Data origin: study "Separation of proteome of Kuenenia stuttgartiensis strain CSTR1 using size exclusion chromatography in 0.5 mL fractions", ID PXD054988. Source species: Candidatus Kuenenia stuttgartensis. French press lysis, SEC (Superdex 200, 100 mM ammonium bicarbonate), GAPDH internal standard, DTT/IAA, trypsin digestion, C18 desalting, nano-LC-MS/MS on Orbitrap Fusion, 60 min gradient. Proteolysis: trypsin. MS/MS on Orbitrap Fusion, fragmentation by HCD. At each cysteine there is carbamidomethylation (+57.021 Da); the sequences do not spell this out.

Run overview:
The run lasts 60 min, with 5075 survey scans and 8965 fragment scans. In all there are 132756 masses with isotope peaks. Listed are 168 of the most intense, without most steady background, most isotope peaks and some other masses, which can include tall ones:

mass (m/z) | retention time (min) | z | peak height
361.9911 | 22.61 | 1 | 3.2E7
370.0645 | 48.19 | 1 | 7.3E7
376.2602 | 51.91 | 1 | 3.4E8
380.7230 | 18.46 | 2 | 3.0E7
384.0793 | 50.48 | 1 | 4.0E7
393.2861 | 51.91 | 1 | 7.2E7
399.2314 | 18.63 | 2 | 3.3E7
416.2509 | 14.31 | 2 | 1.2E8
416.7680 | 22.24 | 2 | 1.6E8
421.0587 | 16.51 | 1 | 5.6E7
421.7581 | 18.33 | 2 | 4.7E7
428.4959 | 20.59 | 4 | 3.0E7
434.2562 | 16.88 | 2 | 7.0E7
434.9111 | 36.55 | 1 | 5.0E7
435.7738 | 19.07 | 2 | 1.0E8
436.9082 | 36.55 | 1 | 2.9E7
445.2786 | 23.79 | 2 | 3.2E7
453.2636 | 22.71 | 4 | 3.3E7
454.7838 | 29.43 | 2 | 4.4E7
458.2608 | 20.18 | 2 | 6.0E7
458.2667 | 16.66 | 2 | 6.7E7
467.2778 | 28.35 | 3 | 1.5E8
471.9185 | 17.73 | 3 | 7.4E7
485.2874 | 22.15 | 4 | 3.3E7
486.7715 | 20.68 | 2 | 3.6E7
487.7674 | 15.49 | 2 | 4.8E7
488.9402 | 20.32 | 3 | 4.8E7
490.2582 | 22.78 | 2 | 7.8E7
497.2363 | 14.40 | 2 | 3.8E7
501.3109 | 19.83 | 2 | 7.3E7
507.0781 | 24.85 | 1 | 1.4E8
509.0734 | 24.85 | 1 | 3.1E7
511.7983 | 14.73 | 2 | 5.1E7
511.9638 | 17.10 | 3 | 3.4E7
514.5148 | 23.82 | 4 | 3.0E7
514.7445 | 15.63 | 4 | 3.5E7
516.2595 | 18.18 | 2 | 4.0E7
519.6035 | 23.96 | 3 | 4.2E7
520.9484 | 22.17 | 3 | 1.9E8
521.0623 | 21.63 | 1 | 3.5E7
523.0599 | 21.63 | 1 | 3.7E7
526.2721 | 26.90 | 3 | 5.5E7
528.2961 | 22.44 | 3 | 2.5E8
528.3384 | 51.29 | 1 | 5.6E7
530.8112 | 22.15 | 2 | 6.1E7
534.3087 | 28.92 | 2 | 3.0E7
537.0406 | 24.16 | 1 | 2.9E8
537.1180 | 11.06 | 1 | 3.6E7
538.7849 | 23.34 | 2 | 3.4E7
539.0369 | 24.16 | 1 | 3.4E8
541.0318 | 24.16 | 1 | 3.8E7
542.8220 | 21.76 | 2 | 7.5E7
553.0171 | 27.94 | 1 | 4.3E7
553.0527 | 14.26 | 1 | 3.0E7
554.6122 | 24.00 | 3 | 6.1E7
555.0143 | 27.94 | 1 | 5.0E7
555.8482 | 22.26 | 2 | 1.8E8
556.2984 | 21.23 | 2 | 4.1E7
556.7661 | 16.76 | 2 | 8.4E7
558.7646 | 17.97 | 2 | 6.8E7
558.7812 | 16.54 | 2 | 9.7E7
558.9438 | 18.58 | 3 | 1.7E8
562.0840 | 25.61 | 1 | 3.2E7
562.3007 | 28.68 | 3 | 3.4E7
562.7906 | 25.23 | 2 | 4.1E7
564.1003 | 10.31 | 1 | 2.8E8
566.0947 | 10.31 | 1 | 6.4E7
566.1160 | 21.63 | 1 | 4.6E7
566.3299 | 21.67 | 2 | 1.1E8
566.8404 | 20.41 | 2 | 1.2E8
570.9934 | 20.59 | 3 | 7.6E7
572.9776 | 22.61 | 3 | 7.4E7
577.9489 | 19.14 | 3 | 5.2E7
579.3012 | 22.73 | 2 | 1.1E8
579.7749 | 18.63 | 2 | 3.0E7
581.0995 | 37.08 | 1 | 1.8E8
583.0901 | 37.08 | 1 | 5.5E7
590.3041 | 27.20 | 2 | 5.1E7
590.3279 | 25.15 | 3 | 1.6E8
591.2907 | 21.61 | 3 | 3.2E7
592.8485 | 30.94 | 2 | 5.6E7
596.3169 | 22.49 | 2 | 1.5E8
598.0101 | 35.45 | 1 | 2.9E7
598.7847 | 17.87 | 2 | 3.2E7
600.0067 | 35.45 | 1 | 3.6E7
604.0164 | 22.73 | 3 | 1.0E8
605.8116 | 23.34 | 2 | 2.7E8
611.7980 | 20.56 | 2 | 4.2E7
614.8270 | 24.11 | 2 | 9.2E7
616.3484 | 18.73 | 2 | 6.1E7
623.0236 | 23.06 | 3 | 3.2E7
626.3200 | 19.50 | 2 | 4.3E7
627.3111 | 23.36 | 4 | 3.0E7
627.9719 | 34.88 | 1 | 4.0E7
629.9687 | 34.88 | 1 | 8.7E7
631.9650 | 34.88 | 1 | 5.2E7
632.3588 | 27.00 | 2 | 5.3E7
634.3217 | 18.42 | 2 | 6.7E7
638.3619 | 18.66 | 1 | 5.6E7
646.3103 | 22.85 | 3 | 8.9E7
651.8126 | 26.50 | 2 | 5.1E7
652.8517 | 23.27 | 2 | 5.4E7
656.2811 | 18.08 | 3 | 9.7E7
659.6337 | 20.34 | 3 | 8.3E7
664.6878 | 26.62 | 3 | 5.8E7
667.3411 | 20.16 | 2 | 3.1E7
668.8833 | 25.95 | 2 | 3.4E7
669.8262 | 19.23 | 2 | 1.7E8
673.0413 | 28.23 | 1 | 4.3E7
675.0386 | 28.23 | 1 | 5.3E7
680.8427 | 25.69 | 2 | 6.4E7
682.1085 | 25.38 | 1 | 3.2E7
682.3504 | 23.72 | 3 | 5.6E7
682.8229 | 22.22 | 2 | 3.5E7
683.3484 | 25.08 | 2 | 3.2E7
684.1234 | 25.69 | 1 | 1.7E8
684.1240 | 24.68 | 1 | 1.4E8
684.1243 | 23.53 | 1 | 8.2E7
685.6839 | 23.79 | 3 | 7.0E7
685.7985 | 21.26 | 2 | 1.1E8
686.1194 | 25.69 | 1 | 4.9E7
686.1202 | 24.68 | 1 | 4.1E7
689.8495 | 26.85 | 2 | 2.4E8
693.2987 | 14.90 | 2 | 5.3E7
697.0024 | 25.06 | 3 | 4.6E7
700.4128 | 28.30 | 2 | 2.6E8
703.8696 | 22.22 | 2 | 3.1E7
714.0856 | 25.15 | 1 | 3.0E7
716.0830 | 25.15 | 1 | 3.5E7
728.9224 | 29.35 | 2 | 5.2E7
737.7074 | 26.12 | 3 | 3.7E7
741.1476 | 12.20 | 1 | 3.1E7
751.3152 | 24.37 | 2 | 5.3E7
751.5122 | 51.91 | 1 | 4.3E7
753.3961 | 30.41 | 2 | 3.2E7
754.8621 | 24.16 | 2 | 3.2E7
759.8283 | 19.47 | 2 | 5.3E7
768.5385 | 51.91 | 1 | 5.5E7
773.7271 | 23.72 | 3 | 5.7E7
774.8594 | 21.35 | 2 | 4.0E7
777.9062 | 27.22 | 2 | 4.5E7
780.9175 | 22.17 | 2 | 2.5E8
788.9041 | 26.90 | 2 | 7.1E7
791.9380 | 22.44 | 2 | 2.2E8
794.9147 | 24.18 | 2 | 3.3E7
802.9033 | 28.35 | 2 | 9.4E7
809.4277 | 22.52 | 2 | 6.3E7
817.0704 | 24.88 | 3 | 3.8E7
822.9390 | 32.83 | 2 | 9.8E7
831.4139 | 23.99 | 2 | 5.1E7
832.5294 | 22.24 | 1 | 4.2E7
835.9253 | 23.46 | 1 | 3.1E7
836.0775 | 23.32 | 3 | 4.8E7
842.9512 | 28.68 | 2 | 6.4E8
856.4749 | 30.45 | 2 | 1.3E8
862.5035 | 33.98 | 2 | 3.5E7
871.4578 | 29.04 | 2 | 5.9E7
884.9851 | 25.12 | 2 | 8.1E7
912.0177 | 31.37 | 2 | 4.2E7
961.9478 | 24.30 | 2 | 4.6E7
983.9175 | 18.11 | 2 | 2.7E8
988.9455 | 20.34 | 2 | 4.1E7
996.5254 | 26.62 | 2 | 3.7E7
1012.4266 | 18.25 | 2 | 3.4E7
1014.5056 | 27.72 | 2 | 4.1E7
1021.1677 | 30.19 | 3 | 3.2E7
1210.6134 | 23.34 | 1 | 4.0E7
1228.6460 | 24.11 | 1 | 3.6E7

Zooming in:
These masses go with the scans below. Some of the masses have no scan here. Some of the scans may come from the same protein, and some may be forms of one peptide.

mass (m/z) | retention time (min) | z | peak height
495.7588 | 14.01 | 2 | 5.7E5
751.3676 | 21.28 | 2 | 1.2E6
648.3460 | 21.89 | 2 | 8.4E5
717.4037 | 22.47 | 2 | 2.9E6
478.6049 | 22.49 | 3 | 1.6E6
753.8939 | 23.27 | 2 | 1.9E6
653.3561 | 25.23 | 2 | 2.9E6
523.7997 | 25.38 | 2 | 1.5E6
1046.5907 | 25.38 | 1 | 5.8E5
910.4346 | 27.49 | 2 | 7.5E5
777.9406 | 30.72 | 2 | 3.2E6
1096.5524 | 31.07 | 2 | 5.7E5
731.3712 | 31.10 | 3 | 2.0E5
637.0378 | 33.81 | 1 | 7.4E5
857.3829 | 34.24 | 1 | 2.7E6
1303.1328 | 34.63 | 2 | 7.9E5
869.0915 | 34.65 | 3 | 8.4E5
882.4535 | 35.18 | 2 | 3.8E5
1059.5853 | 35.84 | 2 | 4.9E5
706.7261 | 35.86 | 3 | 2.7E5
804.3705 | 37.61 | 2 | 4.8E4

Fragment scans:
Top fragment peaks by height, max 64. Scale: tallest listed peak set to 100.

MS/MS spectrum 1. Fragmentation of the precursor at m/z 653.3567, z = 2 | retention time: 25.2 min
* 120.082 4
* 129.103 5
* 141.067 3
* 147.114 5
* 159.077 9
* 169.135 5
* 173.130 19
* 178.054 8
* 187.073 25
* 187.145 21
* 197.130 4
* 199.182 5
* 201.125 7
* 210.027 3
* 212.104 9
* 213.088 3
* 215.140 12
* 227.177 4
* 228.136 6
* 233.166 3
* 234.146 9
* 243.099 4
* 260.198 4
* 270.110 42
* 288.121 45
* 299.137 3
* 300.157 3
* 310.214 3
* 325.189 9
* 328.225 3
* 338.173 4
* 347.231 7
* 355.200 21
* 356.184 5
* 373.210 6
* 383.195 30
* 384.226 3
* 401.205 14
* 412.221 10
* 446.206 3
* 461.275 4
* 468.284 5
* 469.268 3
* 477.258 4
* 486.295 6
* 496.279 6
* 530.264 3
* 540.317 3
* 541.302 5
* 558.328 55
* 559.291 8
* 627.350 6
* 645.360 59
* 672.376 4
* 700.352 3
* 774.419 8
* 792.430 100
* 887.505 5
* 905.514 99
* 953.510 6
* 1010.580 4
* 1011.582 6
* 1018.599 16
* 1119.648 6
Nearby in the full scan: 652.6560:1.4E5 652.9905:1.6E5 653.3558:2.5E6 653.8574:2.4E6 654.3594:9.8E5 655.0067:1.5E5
Assigned peaks:
147.114: y1 +K
234.146: y2 +S
347.231: y3 +L
461.275: y4 +N
558.328: y5 +P
645.360: y6 +S
792.430: y7 +F
905.514: y8 +L
1018.599: y9 +I
1119.648: y10 +T
187.073: b2 +GE
288.121: b3 +T
401.205: b4 +I
129.103: y1-18
540.317: y5-18
541.302: y5-17
627.350: y6-18
774.419: y7-18
887.505: y8-18
270.110: b3-18
383.195: b4-18
496.279: b5-18
159.077: a2
373.210: a4
173.130: int LS-28
187.145: int TI-28
197.130: int TI-18
199.182: int IL-28
201.125: int LS
212.104: int PN
215.140: int TI
227.177: int IL
228.136: int NL
299.137: int SPN
310.214: int TIL-18
325.189: int PNL
328.225: int TIL
412.221: int SPNL
446.206: int FSPN
120.082: imm(F)
First choice: GETILFSPNLSK
Estimated probability: 0.99

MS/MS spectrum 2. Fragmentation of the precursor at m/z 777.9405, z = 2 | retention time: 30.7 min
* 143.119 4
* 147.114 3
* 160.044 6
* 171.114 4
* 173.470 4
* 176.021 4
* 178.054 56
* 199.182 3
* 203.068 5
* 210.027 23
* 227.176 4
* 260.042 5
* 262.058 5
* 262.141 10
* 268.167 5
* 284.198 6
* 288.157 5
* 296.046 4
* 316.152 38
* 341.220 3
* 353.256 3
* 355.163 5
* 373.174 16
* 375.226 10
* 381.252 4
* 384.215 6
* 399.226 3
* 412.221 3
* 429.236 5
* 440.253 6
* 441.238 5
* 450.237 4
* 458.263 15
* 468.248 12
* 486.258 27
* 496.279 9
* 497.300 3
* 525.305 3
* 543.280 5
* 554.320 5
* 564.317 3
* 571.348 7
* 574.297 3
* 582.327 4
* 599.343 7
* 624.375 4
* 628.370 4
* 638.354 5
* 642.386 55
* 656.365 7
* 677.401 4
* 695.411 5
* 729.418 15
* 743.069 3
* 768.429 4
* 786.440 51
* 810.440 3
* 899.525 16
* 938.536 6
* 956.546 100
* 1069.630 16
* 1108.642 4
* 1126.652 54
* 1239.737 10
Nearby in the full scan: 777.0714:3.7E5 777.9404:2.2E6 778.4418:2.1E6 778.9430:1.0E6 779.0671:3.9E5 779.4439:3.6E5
Assigned peaks:
147.114: y1 +K
262.141: y2 +D
375.226: y3 +I
642.386: y6 +PGL
729.418: y7 +S
786.440: y8 +G
899.525: y9 +L
956.546: y10 +G
1069.630: y11 +I
1126.652: y12 +G
1239.737: y13 +L
203.068: b2 +SD
316.152: b3 +I
429.236: b4 +L
486.258: b5 +G
599.343: b6 +I
656.365: b7 +G
624.375: y6-18
768.429: y8-18
938.536: y10-18
1108.642: y12-18
468.248: b5-18
638.354: b7-18
288.157: a3
458.263: a5
571.348: a6
628.370: a7
143.119: int LG-28
171.114: int LG
199.182: int IL-28
227.176: int IL
268.167: int PGL
284.198: int ILG
341.220: int LGIG
381.252: int PGLI
399.226: int DILG
496.279: int PGLID
First choice: SDILGIGLGSPGLIDK
Estimated probability: 0.99

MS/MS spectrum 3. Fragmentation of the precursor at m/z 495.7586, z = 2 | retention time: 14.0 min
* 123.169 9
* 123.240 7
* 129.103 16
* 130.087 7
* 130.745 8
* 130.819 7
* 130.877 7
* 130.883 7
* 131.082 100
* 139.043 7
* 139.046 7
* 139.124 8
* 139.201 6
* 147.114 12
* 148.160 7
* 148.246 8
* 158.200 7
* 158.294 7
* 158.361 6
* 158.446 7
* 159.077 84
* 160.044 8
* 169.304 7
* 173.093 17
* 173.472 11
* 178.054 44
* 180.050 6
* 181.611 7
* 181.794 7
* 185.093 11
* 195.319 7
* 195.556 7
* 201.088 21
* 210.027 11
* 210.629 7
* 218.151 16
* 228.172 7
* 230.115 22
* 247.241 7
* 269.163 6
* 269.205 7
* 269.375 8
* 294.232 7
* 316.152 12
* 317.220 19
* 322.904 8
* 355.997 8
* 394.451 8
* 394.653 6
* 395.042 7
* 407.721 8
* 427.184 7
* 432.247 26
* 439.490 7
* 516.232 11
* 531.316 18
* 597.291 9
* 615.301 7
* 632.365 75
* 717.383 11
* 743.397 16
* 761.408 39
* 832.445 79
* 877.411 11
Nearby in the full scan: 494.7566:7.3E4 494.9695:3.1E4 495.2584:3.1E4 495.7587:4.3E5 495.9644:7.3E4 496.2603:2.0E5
Assigned peaks:
147.114: y1 +K
218.151: y2 +A
317.220: y3 +V
432.247: y4 +D
531.316: y5 +V
632.365: y6 +T
761.408: y7 +E
832.445: y8 +A
159.077: b2 +SA
230.115: b3 +A
129.103: y1-18
130.087: y1-17
743.397: y7-18
407.721: y8-18(2+)
131.082: a2
173.093: int AE-28
201.088: int AE
316.152: int TVD
First choice: SAAETVDVAK
Estimated probability: 0.99

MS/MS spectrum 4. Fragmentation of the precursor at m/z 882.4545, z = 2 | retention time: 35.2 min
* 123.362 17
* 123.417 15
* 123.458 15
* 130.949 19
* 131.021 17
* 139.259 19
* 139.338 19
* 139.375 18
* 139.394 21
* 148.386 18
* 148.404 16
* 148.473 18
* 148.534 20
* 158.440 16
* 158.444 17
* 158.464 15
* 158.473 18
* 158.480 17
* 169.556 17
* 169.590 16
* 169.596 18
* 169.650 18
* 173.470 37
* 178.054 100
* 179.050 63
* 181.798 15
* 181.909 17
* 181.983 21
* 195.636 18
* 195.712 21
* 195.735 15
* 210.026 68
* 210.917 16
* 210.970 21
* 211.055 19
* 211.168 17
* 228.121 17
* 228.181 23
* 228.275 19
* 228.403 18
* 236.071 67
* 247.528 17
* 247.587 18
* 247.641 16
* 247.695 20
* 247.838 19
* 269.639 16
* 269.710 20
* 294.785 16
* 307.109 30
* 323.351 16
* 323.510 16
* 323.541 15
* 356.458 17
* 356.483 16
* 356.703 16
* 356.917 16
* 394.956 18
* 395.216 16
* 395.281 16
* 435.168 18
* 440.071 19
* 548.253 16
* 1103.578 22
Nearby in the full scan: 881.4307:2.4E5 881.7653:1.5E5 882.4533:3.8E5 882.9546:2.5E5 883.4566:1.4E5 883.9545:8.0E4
Assigned peaks:
179.050: y1 +C
236.071: y2 +G
307.109: y3 +A
435.168: y5 +GA
548.253: y6 +I
1103.578: b11
First choice: ILFSQLGTDAGIIGAAGC
Estimated probability: 0.90

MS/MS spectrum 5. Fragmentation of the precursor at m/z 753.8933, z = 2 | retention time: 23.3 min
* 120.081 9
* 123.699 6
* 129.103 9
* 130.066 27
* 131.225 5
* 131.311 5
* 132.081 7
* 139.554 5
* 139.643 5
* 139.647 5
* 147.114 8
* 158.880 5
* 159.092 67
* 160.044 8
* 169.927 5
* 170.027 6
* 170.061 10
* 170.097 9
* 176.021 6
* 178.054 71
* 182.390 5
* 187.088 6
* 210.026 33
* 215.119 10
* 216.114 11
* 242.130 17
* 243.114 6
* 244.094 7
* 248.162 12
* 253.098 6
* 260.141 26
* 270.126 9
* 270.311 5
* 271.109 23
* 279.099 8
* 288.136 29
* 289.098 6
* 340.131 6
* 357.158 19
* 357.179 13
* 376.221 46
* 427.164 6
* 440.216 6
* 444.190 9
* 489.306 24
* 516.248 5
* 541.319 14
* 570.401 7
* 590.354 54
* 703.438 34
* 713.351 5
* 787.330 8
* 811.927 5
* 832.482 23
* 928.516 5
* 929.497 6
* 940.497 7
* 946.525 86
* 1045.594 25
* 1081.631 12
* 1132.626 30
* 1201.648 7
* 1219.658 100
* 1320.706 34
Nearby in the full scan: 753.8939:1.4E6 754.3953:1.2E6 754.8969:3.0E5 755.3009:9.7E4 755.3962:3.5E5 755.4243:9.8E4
Assigned peaks:
147.114: y1 +K
248.162: y2 +T
376.221: y4 +GA
489.306: y5 +I
590.354: y6 +T
703.438: y7 +I
832.482: y8 +E
946.525: y9 +N
1045.594: y10 +V
1132.626: y11 +S
1219.658: y12 +S
1320.706: y13 +T
288.136: b2 +WT
129.103: y1-18
928.516: y9-18
929.497: y9-17
1201.648: y12-18
270.126: b2-18
357.158: b3-18
444.190: b4-18
787.330: b7-17
260.141: a2
244.094: int NE
357.179: int NEI
159.092: imm(W)
First choice: WTSSVNEITIGATK
Estimated probability: 0.99

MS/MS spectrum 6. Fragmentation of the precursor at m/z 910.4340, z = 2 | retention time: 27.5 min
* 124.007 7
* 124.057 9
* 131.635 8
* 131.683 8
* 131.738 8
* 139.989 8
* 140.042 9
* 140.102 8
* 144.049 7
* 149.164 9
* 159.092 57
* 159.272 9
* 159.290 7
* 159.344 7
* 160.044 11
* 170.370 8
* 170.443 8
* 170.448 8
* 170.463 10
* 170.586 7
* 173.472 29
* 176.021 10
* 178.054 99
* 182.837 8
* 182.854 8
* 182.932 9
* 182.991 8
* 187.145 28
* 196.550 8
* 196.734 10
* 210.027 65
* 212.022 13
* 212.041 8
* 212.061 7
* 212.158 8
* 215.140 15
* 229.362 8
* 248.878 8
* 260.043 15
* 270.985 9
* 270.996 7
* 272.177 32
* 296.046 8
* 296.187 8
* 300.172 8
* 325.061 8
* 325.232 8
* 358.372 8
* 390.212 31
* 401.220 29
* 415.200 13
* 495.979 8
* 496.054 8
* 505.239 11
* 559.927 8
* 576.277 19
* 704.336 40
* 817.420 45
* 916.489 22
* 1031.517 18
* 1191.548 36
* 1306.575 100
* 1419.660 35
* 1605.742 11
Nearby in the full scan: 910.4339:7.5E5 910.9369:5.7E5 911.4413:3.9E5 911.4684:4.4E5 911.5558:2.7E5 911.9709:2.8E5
Assigned peaks:
390.212: y4
505.239: y5 +D
576.277: y6 +A
704.336: y7 +Q
817.420: y8 +I
916.489: y9 +V
1031.517: y10 +D
1191.548: y11 +C
1306.575: y12 +D
1419.660: y13 +I
1605.742: y14 +W
215.140: b2 +TI
401.220: b3 +W
187.145: a2
272.177: int IW-28
300.172: int IW
415.200: int WID
159.092: imm(W)
First choice: TIWIDCDVIQADGGTR
Estimated probability: 0.99

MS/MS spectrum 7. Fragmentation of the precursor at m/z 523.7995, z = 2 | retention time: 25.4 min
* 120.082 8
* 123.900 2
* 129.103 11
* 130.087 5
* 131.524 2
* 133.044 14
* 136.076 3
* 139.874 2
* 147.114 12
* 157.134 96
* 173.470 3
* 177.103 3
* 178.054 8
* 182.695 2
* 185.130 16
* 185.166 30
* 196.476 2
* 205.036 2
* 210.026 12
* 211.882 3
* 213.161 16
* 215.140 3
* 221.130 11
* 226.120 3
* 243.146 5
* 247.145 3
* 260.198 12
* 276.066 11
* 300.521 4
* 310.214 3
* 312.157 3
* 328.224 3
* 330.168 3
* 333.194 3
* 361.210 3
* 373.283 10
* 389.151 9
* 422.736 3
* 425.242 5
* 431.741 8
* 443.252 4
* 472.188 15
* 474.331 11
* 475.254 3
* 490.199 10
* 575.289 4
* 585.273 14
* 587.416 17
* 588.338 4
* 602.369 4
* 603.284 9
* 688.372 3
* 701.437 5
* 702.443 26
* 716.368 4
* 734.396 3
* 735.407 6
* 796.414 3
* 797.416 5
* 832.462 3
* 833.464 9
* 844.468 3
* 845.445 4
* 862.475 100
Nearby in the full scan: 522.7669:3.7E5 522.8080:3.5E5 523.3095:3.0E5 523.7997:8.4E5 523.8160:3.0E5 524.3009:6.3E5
Assigned peaks:
147.114: y1 +K
260.198: y2 +L
373.283: y3 +L
474.331: y4 +T
587.416: y5 +L
702.443: y6 +D
862.475: y7 +C
431.741: y7(2+)
185.130: b2 +AI
129.103: y1-18
130.087: y1-17
844.468: y7-18
845.445: y7-17
422.736: y7-18(2+)
157.134: a2
215.140: int LT
276.066: int CD
310.214: int LTL-18
312.157: int DLT-18
328.224: int LTL
330.168: int DLT
389.151: int ICD
443.252: int DLTL
490.199: int CDLT
133.044: imm(C(cam))
First choice: AICDLTLLK
Estimated probability: 0.99

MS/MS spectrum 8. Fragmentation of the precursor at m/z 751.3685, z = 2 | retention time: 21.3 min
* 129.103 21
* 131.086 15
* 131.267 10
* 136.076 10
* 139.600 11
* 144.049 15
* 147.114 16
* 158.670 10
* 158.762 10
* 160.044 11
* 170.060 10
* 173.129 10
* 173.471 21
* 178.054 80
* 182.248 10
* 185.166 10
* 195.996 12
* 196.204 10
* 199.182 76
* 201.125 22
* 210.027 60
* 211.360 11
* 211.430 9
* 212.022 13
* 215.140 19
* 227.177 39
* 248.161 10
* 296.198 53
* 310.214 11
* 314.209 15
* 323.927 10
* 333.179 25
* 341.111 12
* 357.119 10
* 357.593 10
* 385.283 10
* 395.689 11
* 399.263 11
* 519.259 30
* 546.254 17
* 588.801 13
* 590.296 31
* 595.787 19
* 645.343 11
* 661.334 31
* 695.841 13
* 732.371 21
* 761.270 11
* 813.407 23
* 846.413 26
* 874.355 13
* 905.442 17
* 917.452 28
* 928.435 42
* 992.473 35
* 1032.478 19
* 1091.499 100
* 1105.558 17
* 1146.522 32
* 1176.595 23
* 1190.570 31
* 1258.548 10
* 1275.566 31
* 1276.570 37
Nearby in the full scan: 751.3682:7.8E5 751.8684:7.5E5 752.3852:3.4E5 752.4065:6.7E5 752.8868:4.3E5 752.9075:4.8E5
Assigned peaks:
147.114: y1 +K
333.179: y3 +GE
519.259: y4 +W
590.296: y5 +A
661.334: y6 +A
732.371: y7 +A
846.413: y8 +N
917.452: y9 +A
1032.478: y10 +D
1146.522: y11 +N
1275.566: y12 +E
227.177: b2 +IL
129.103: y1-18
1258.548: y12-17
199.182: a2
1276.570: y12+i
First choice: ILENDANAAAWGEK
Estimated probability: 0.99

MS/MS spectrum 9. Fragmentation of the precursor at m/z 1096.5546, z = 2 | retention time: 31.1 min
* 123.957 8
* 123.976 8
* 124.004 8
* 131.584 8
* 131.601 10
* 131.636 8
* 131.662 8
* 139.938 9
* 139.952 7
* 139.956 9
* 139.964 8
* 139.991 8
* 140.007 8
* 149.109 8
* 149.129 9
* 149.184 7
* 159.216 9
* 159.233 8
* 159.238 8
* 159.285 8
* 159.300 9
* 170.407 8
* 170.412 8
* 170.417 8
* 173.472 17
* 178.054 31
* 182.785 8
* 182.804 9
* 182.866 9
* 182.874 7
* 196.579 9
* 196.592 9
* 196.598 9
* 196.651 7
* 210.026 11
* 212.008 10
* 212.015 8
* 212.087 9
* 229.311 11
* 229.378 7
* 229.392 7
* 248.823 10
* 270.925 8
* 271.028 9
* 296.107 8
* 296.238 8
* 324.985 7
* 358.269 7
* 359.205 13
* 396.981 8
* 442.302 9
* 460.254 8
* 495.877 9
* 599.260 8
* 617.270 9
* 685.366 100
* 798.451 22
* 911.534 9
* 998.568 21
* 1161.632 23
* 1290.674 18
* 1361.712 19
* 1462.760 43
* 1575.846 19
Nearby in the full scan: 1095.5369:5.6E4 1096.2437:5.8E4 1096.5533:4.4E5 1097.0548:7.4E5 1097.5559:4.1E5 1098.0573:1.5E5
Assigned peaks:
359.205: y3 +PSR
460.254: y4 +T
685.366: y7 +PGA
798.451: y8 +L
911.534: y9 +L
998.568: y10 +S
1161.632: y11 +Y
1290.674: y12 +E
1361.712: y13 +A
1462.760: y14 +T
1575.846: y15 +I
617.270: b6
599.260: b6-18
First choice: NTGTGWITAEYSLLPGATPSR
Estimated probability: 0.99

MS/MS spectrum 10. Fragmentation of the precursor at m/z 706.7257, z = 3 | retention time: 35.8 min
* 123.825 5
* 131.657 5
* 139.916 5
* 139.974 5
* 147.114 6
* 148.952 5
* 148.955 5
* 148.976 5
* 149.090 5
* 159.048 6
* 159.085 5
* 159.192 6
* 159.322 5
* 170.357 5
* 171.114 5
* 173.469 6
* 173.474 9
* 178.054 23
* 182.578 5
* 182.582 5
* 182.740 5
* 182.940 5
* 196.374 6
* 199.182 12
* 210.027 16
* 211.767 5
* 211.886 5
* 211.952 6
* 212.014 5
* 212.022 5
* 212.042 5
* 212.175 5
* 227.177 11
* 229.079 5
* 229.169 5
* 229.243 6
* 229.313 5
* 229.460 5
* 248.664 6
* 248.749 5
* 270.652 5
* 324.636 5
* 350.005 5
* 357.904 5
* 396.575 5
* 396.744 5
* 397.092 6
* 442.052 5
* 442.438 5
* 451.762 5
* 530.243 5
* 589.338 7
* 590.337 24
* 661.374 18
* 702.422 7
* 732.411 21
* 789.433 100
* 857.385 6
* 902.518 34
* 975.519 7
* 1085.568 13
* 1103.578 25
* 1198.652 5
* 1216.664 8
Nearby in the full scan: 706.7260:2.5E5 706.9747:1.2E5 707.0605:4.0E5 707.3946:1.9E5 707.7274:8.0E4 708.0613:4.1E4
Against scan 4, the neutral mass is about 354.26 Da heavier. Shared peaks include that scan's b11. Shifted by that mass: scan 4's y2 to 590.337 (y5 here), y3 to 661.374 (y6 here), y5 to 789.433 (y8 here), y6 to 902.518 (y9 here).
Assigned peaks:
147.114: y1 +K
590.337: y5
661.374: y6 +A
732.411: y7 +A
789.433: y8 +G
902.518: y9 +I
451.762: y9(2+)
227.177: b2 +IL
589.338: b5 +FSQ
702.422: b6 +L
975.519: b9 +GTD
1103.578: b11 +AG
1216.664: b12 +I
1085.568: b11-18
1198.652: b12-18
199.182: a2
171.114: int LG
First choice: ILFSQLGTDAGIIGAAGCLLK
Estimated probability: 0.99

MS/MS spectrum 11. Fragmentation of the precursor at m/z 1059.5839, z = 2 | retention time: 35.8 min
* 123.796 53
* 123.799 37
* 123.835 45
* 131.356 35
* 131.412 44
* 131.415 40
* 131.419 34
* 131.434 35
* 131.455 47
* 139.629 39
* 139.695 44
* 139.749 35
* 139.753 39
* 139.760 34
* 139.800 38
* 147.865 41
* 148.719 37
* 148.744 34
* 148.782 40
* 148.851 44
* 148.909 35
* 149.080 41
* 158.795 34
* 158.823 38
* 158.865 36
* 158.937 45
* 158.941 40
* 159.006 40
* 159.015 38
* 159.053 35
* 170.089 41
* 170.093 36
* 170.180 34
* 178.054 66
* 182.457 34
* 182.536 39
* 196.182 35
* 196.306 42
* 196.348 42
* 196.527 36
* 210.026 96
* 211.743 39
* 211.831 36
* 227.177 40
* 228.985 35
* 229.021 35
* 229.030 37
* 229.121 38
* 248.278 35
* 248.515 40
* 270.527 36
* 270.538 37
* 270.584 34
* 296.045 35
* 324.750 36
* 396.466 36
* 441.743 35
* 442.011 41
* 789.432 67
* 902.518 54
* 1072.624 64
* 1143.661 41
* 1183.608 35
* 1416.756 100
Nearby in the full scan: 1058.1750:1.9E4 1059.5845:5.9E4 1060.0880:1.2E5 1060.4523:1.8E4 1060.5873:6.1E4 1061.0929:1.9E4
The same neutral mass as scan 10, at another charge and at about the same time. Recurring here: scan 10's b2, y8 and y9.
Assigned peaks:
789.432: y8
902.518: y9 +I
1072.624: y11 +GI
1143.661: y12 +A
1416.756: y15 +GTD
227.177: b2 +IL
First choice: ILFSQLGTDAGIIGAAGCLLK
Estimated probability: 0.90

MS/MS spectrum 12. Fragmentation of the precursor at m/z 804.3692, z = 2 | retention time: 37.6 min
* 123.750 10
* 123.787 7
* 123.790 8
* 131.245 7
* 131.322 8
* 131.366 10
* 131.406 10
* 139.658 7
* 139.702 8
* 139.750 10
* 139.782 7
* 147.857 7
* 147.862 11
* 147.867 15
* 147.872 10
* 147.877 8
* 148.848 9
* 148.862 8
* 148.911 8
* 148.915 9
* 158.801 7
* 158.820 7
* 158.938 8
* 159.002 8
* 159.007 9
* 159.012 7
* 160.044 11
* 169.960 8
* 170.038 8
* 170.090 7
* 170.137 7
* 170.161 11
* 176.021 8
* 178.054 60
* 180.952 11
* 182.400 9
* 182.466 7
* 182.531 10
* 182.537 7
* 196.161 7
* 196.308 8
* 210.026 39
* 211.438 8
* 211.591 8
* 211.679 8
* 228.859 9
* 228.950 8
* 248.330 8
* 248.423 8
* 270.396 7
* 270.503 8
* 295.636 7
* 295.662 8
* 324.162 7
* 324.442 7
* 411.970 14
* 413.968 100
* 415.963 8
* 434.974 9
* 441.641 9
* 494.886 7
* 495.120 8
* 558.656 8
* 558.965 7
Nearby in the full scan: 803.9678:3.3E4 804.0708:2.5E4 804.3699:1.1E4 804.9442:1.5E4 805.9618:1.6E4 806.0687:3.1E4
Assigned peaks: no ion series assigned
First choice: no peptide assigned

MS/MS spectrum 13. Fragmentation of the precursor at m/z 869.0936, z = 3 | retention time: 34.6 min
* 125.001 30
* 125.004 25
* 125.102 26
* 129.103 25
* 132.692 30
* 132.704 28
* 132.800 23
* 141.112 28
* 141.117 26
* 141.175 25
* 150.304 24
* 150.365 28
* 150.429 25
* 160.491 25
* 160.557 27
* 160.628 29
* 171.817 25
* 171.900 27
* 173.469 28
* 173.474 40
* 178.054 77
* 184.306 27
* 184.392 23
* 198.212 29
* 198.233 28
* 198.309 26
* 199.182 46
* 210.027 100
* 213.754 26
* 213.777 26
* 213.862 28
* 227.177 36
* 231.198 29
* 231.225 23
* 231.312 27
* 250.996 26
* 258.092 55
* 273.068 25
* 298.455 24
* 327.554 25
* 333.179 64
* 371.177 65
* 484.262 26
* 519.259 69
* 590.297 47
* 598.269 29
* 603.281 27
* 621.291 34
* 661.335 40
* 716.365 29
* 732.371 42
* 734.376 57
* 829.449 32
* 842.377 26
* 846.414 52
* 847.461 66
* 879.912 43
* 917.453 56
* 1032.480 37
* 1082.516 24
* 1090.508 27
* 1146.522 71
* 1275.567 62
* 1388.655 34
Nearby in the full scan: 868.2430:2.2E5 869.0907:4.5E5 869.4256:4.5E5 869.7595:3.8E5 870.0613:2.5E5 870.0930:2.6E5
Against scan 8, this peptide measures about 1103.54 Da heavier. The peaks in common include that scan's y5, y6, y7, y8, y9, y10, y11 and y12.
Assigned peaks:
333.179: y3 +GEK
519.259: y4 +W
590.297: y5 +A
661.335: y6 +A
732.371: y7 +A
846.414: y8 +N
917.453: y9 +A
1032.480: y10 +D
1146.522: y11 +N
1275.567: y12 +E
1388.655: y13 +L
879.912: y16(2+) +PCI
227.177: b2 +II
734.376: b7
847.461: b8 +L
129.103: y1-18
716.365: b7-18
829.449: b8-18
199.182: a2
371.177: int LPC
484.262: int LPCI
First choice: IISDTFGLPCILENDANAAAWGEK
Estimated probability: 0.99

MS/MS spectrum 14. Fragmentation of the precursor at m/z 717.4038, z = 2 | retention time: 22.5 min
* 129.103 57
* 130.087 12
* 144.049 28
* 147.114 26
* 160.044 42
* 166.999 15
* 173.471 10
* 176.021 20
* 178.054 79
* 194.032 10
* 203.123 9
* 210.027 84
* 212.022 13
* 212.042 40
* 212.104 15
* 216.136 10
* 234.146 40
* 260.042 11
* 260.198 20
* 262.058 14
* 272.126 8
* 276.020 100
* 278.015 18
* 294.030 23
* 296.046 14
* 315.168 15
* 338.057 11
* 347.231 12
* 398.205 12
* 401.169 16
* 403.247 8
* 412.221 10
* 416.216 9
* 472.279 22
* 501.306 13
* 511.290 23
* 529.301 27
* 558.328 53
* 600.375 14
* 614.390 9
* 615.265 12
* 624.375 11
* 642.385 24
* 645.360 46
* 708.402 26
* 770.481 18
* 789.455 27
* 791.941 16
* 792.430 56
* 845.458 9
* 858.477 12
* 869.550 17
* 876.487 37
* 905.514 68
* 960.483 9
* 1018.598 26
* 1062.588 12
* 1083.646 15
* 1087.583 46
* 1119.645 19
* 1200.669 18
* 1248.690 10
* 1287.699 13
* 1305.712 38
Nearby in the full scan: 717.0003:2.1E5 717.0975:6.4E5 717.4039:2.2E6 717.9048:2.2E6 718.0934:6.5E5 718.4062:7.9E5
Compared with scan 1, the neutral mass is about 128.09 Da heavier. Recurring here: scan 1's y2, y3, y5, y6, y7, y8, y9 and y10. Shifted by that mass: that scan's b2 to 315.168 (b3 here), b3 to 416.216 (b4 here), b4 to 529.301 (b5 here).
Assigned peaks:
147.114: y1 +K
234.146: y2 +S
347.231: y3 +L
558.328: y5 +PN
645.360: y6 +S
792.430: y7 +F
905.514: y8 +L
1018.598: y9 +I
1119.645: y10 +T
1248.690: y11 +E
1305.712: y12 +G
315.168: b3 +KGE
416.216: b4 +T
529.301: b5 +I
642.385: b6 +L
789.455: b7 +F
876.487: b8 +S
1087.583: b10 +PN
1200.669: b11 +L
1287.699: b12 +S
129.103: y1-18
130.087: y1-17
216.136: y2-18
398.205: b4-18
511.290: b5-18
624.375: b6-18
858.477: b8-18
501.306: a5
614.390: a6
708.402: p-18(2+)
212.104: int PN
412.221: int SPNL
First choice: KGETILFSPNLSK
Estimated probability: 0.99

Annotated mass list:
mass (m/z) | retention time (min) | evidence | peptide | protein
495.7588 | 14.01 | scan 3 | SAAETVDVAK | acsD
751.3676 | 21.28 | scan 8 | ILENDANAAAWGEK | GLK
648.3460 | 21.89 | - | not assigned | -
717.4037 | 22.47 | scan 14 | KGETILFSPNLSK | GLK
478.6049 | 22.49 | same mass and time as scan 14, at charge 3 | KGETILFSPNLSK | GLK
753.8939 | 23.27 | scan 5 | WTSSVNEITIGATK | acsD
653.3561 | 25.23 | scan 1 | GETILFSPNLSK | GLK
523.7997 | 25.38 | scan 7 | AICDLTLLK | rph
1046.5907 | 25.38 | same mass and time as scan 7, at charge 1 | AICDLTLLK | rph
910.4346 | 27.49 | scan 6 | TIWIDCDVIQADGGTR | rph
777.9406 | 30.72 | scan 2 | SDILGIGLGSPGLIDK | GLK
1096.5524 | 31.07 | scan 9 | NTGTGWITAEYSLLPGATPSR | rph
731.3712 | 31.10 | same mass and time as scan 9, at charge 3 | NTGTGWITAEYSLLPGATPSR | rph
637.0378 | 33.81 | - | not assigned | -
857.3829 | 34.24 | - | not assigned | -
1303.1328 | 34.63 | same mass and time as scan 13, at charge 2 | IISDTFGLPCILENDANAAAWGEK | GLK
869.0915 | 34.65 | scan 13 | IISDTFGLPCILENDANAAAWGEK | GLK
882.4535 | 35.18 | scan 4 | ILFSQLGTDAGIIGAAGC | GLK
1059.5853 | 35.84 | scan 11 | ILFSQLGTDAGIIGAAGCLLK | GLK
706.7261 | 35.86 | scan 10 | ILFSQLGTDAGIIGAAGCLLK | GLK
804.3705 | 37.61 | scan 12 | not assigned | -

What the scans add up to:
- Scans 1, 2, 4, 8, 10, 11, 13 and 14: 7 peptides of Glucokinase (GLK, Q1Q3C7, Kuenenia stuttgartiensis). These scans cover residues 66-94, 103-126 and 296-316 of its 322 residues.
- Scans 3 and 5: 2 peptides of Corrinoid/iron-sulfur protein small subunit (acsD, Q1PYX6, Kuenenia stuttgartiensis). These scans cover residues 10-23 and 113-122 of its 318 residues.
- Scans 6, 7 and 9: 3 peptides of Ribonuclease PH (rph, A0A6G7GW30, Kuenenia stuttgartiensis). These scans cover residues 53-73, 100-108 and 111-126 of its 238 residues.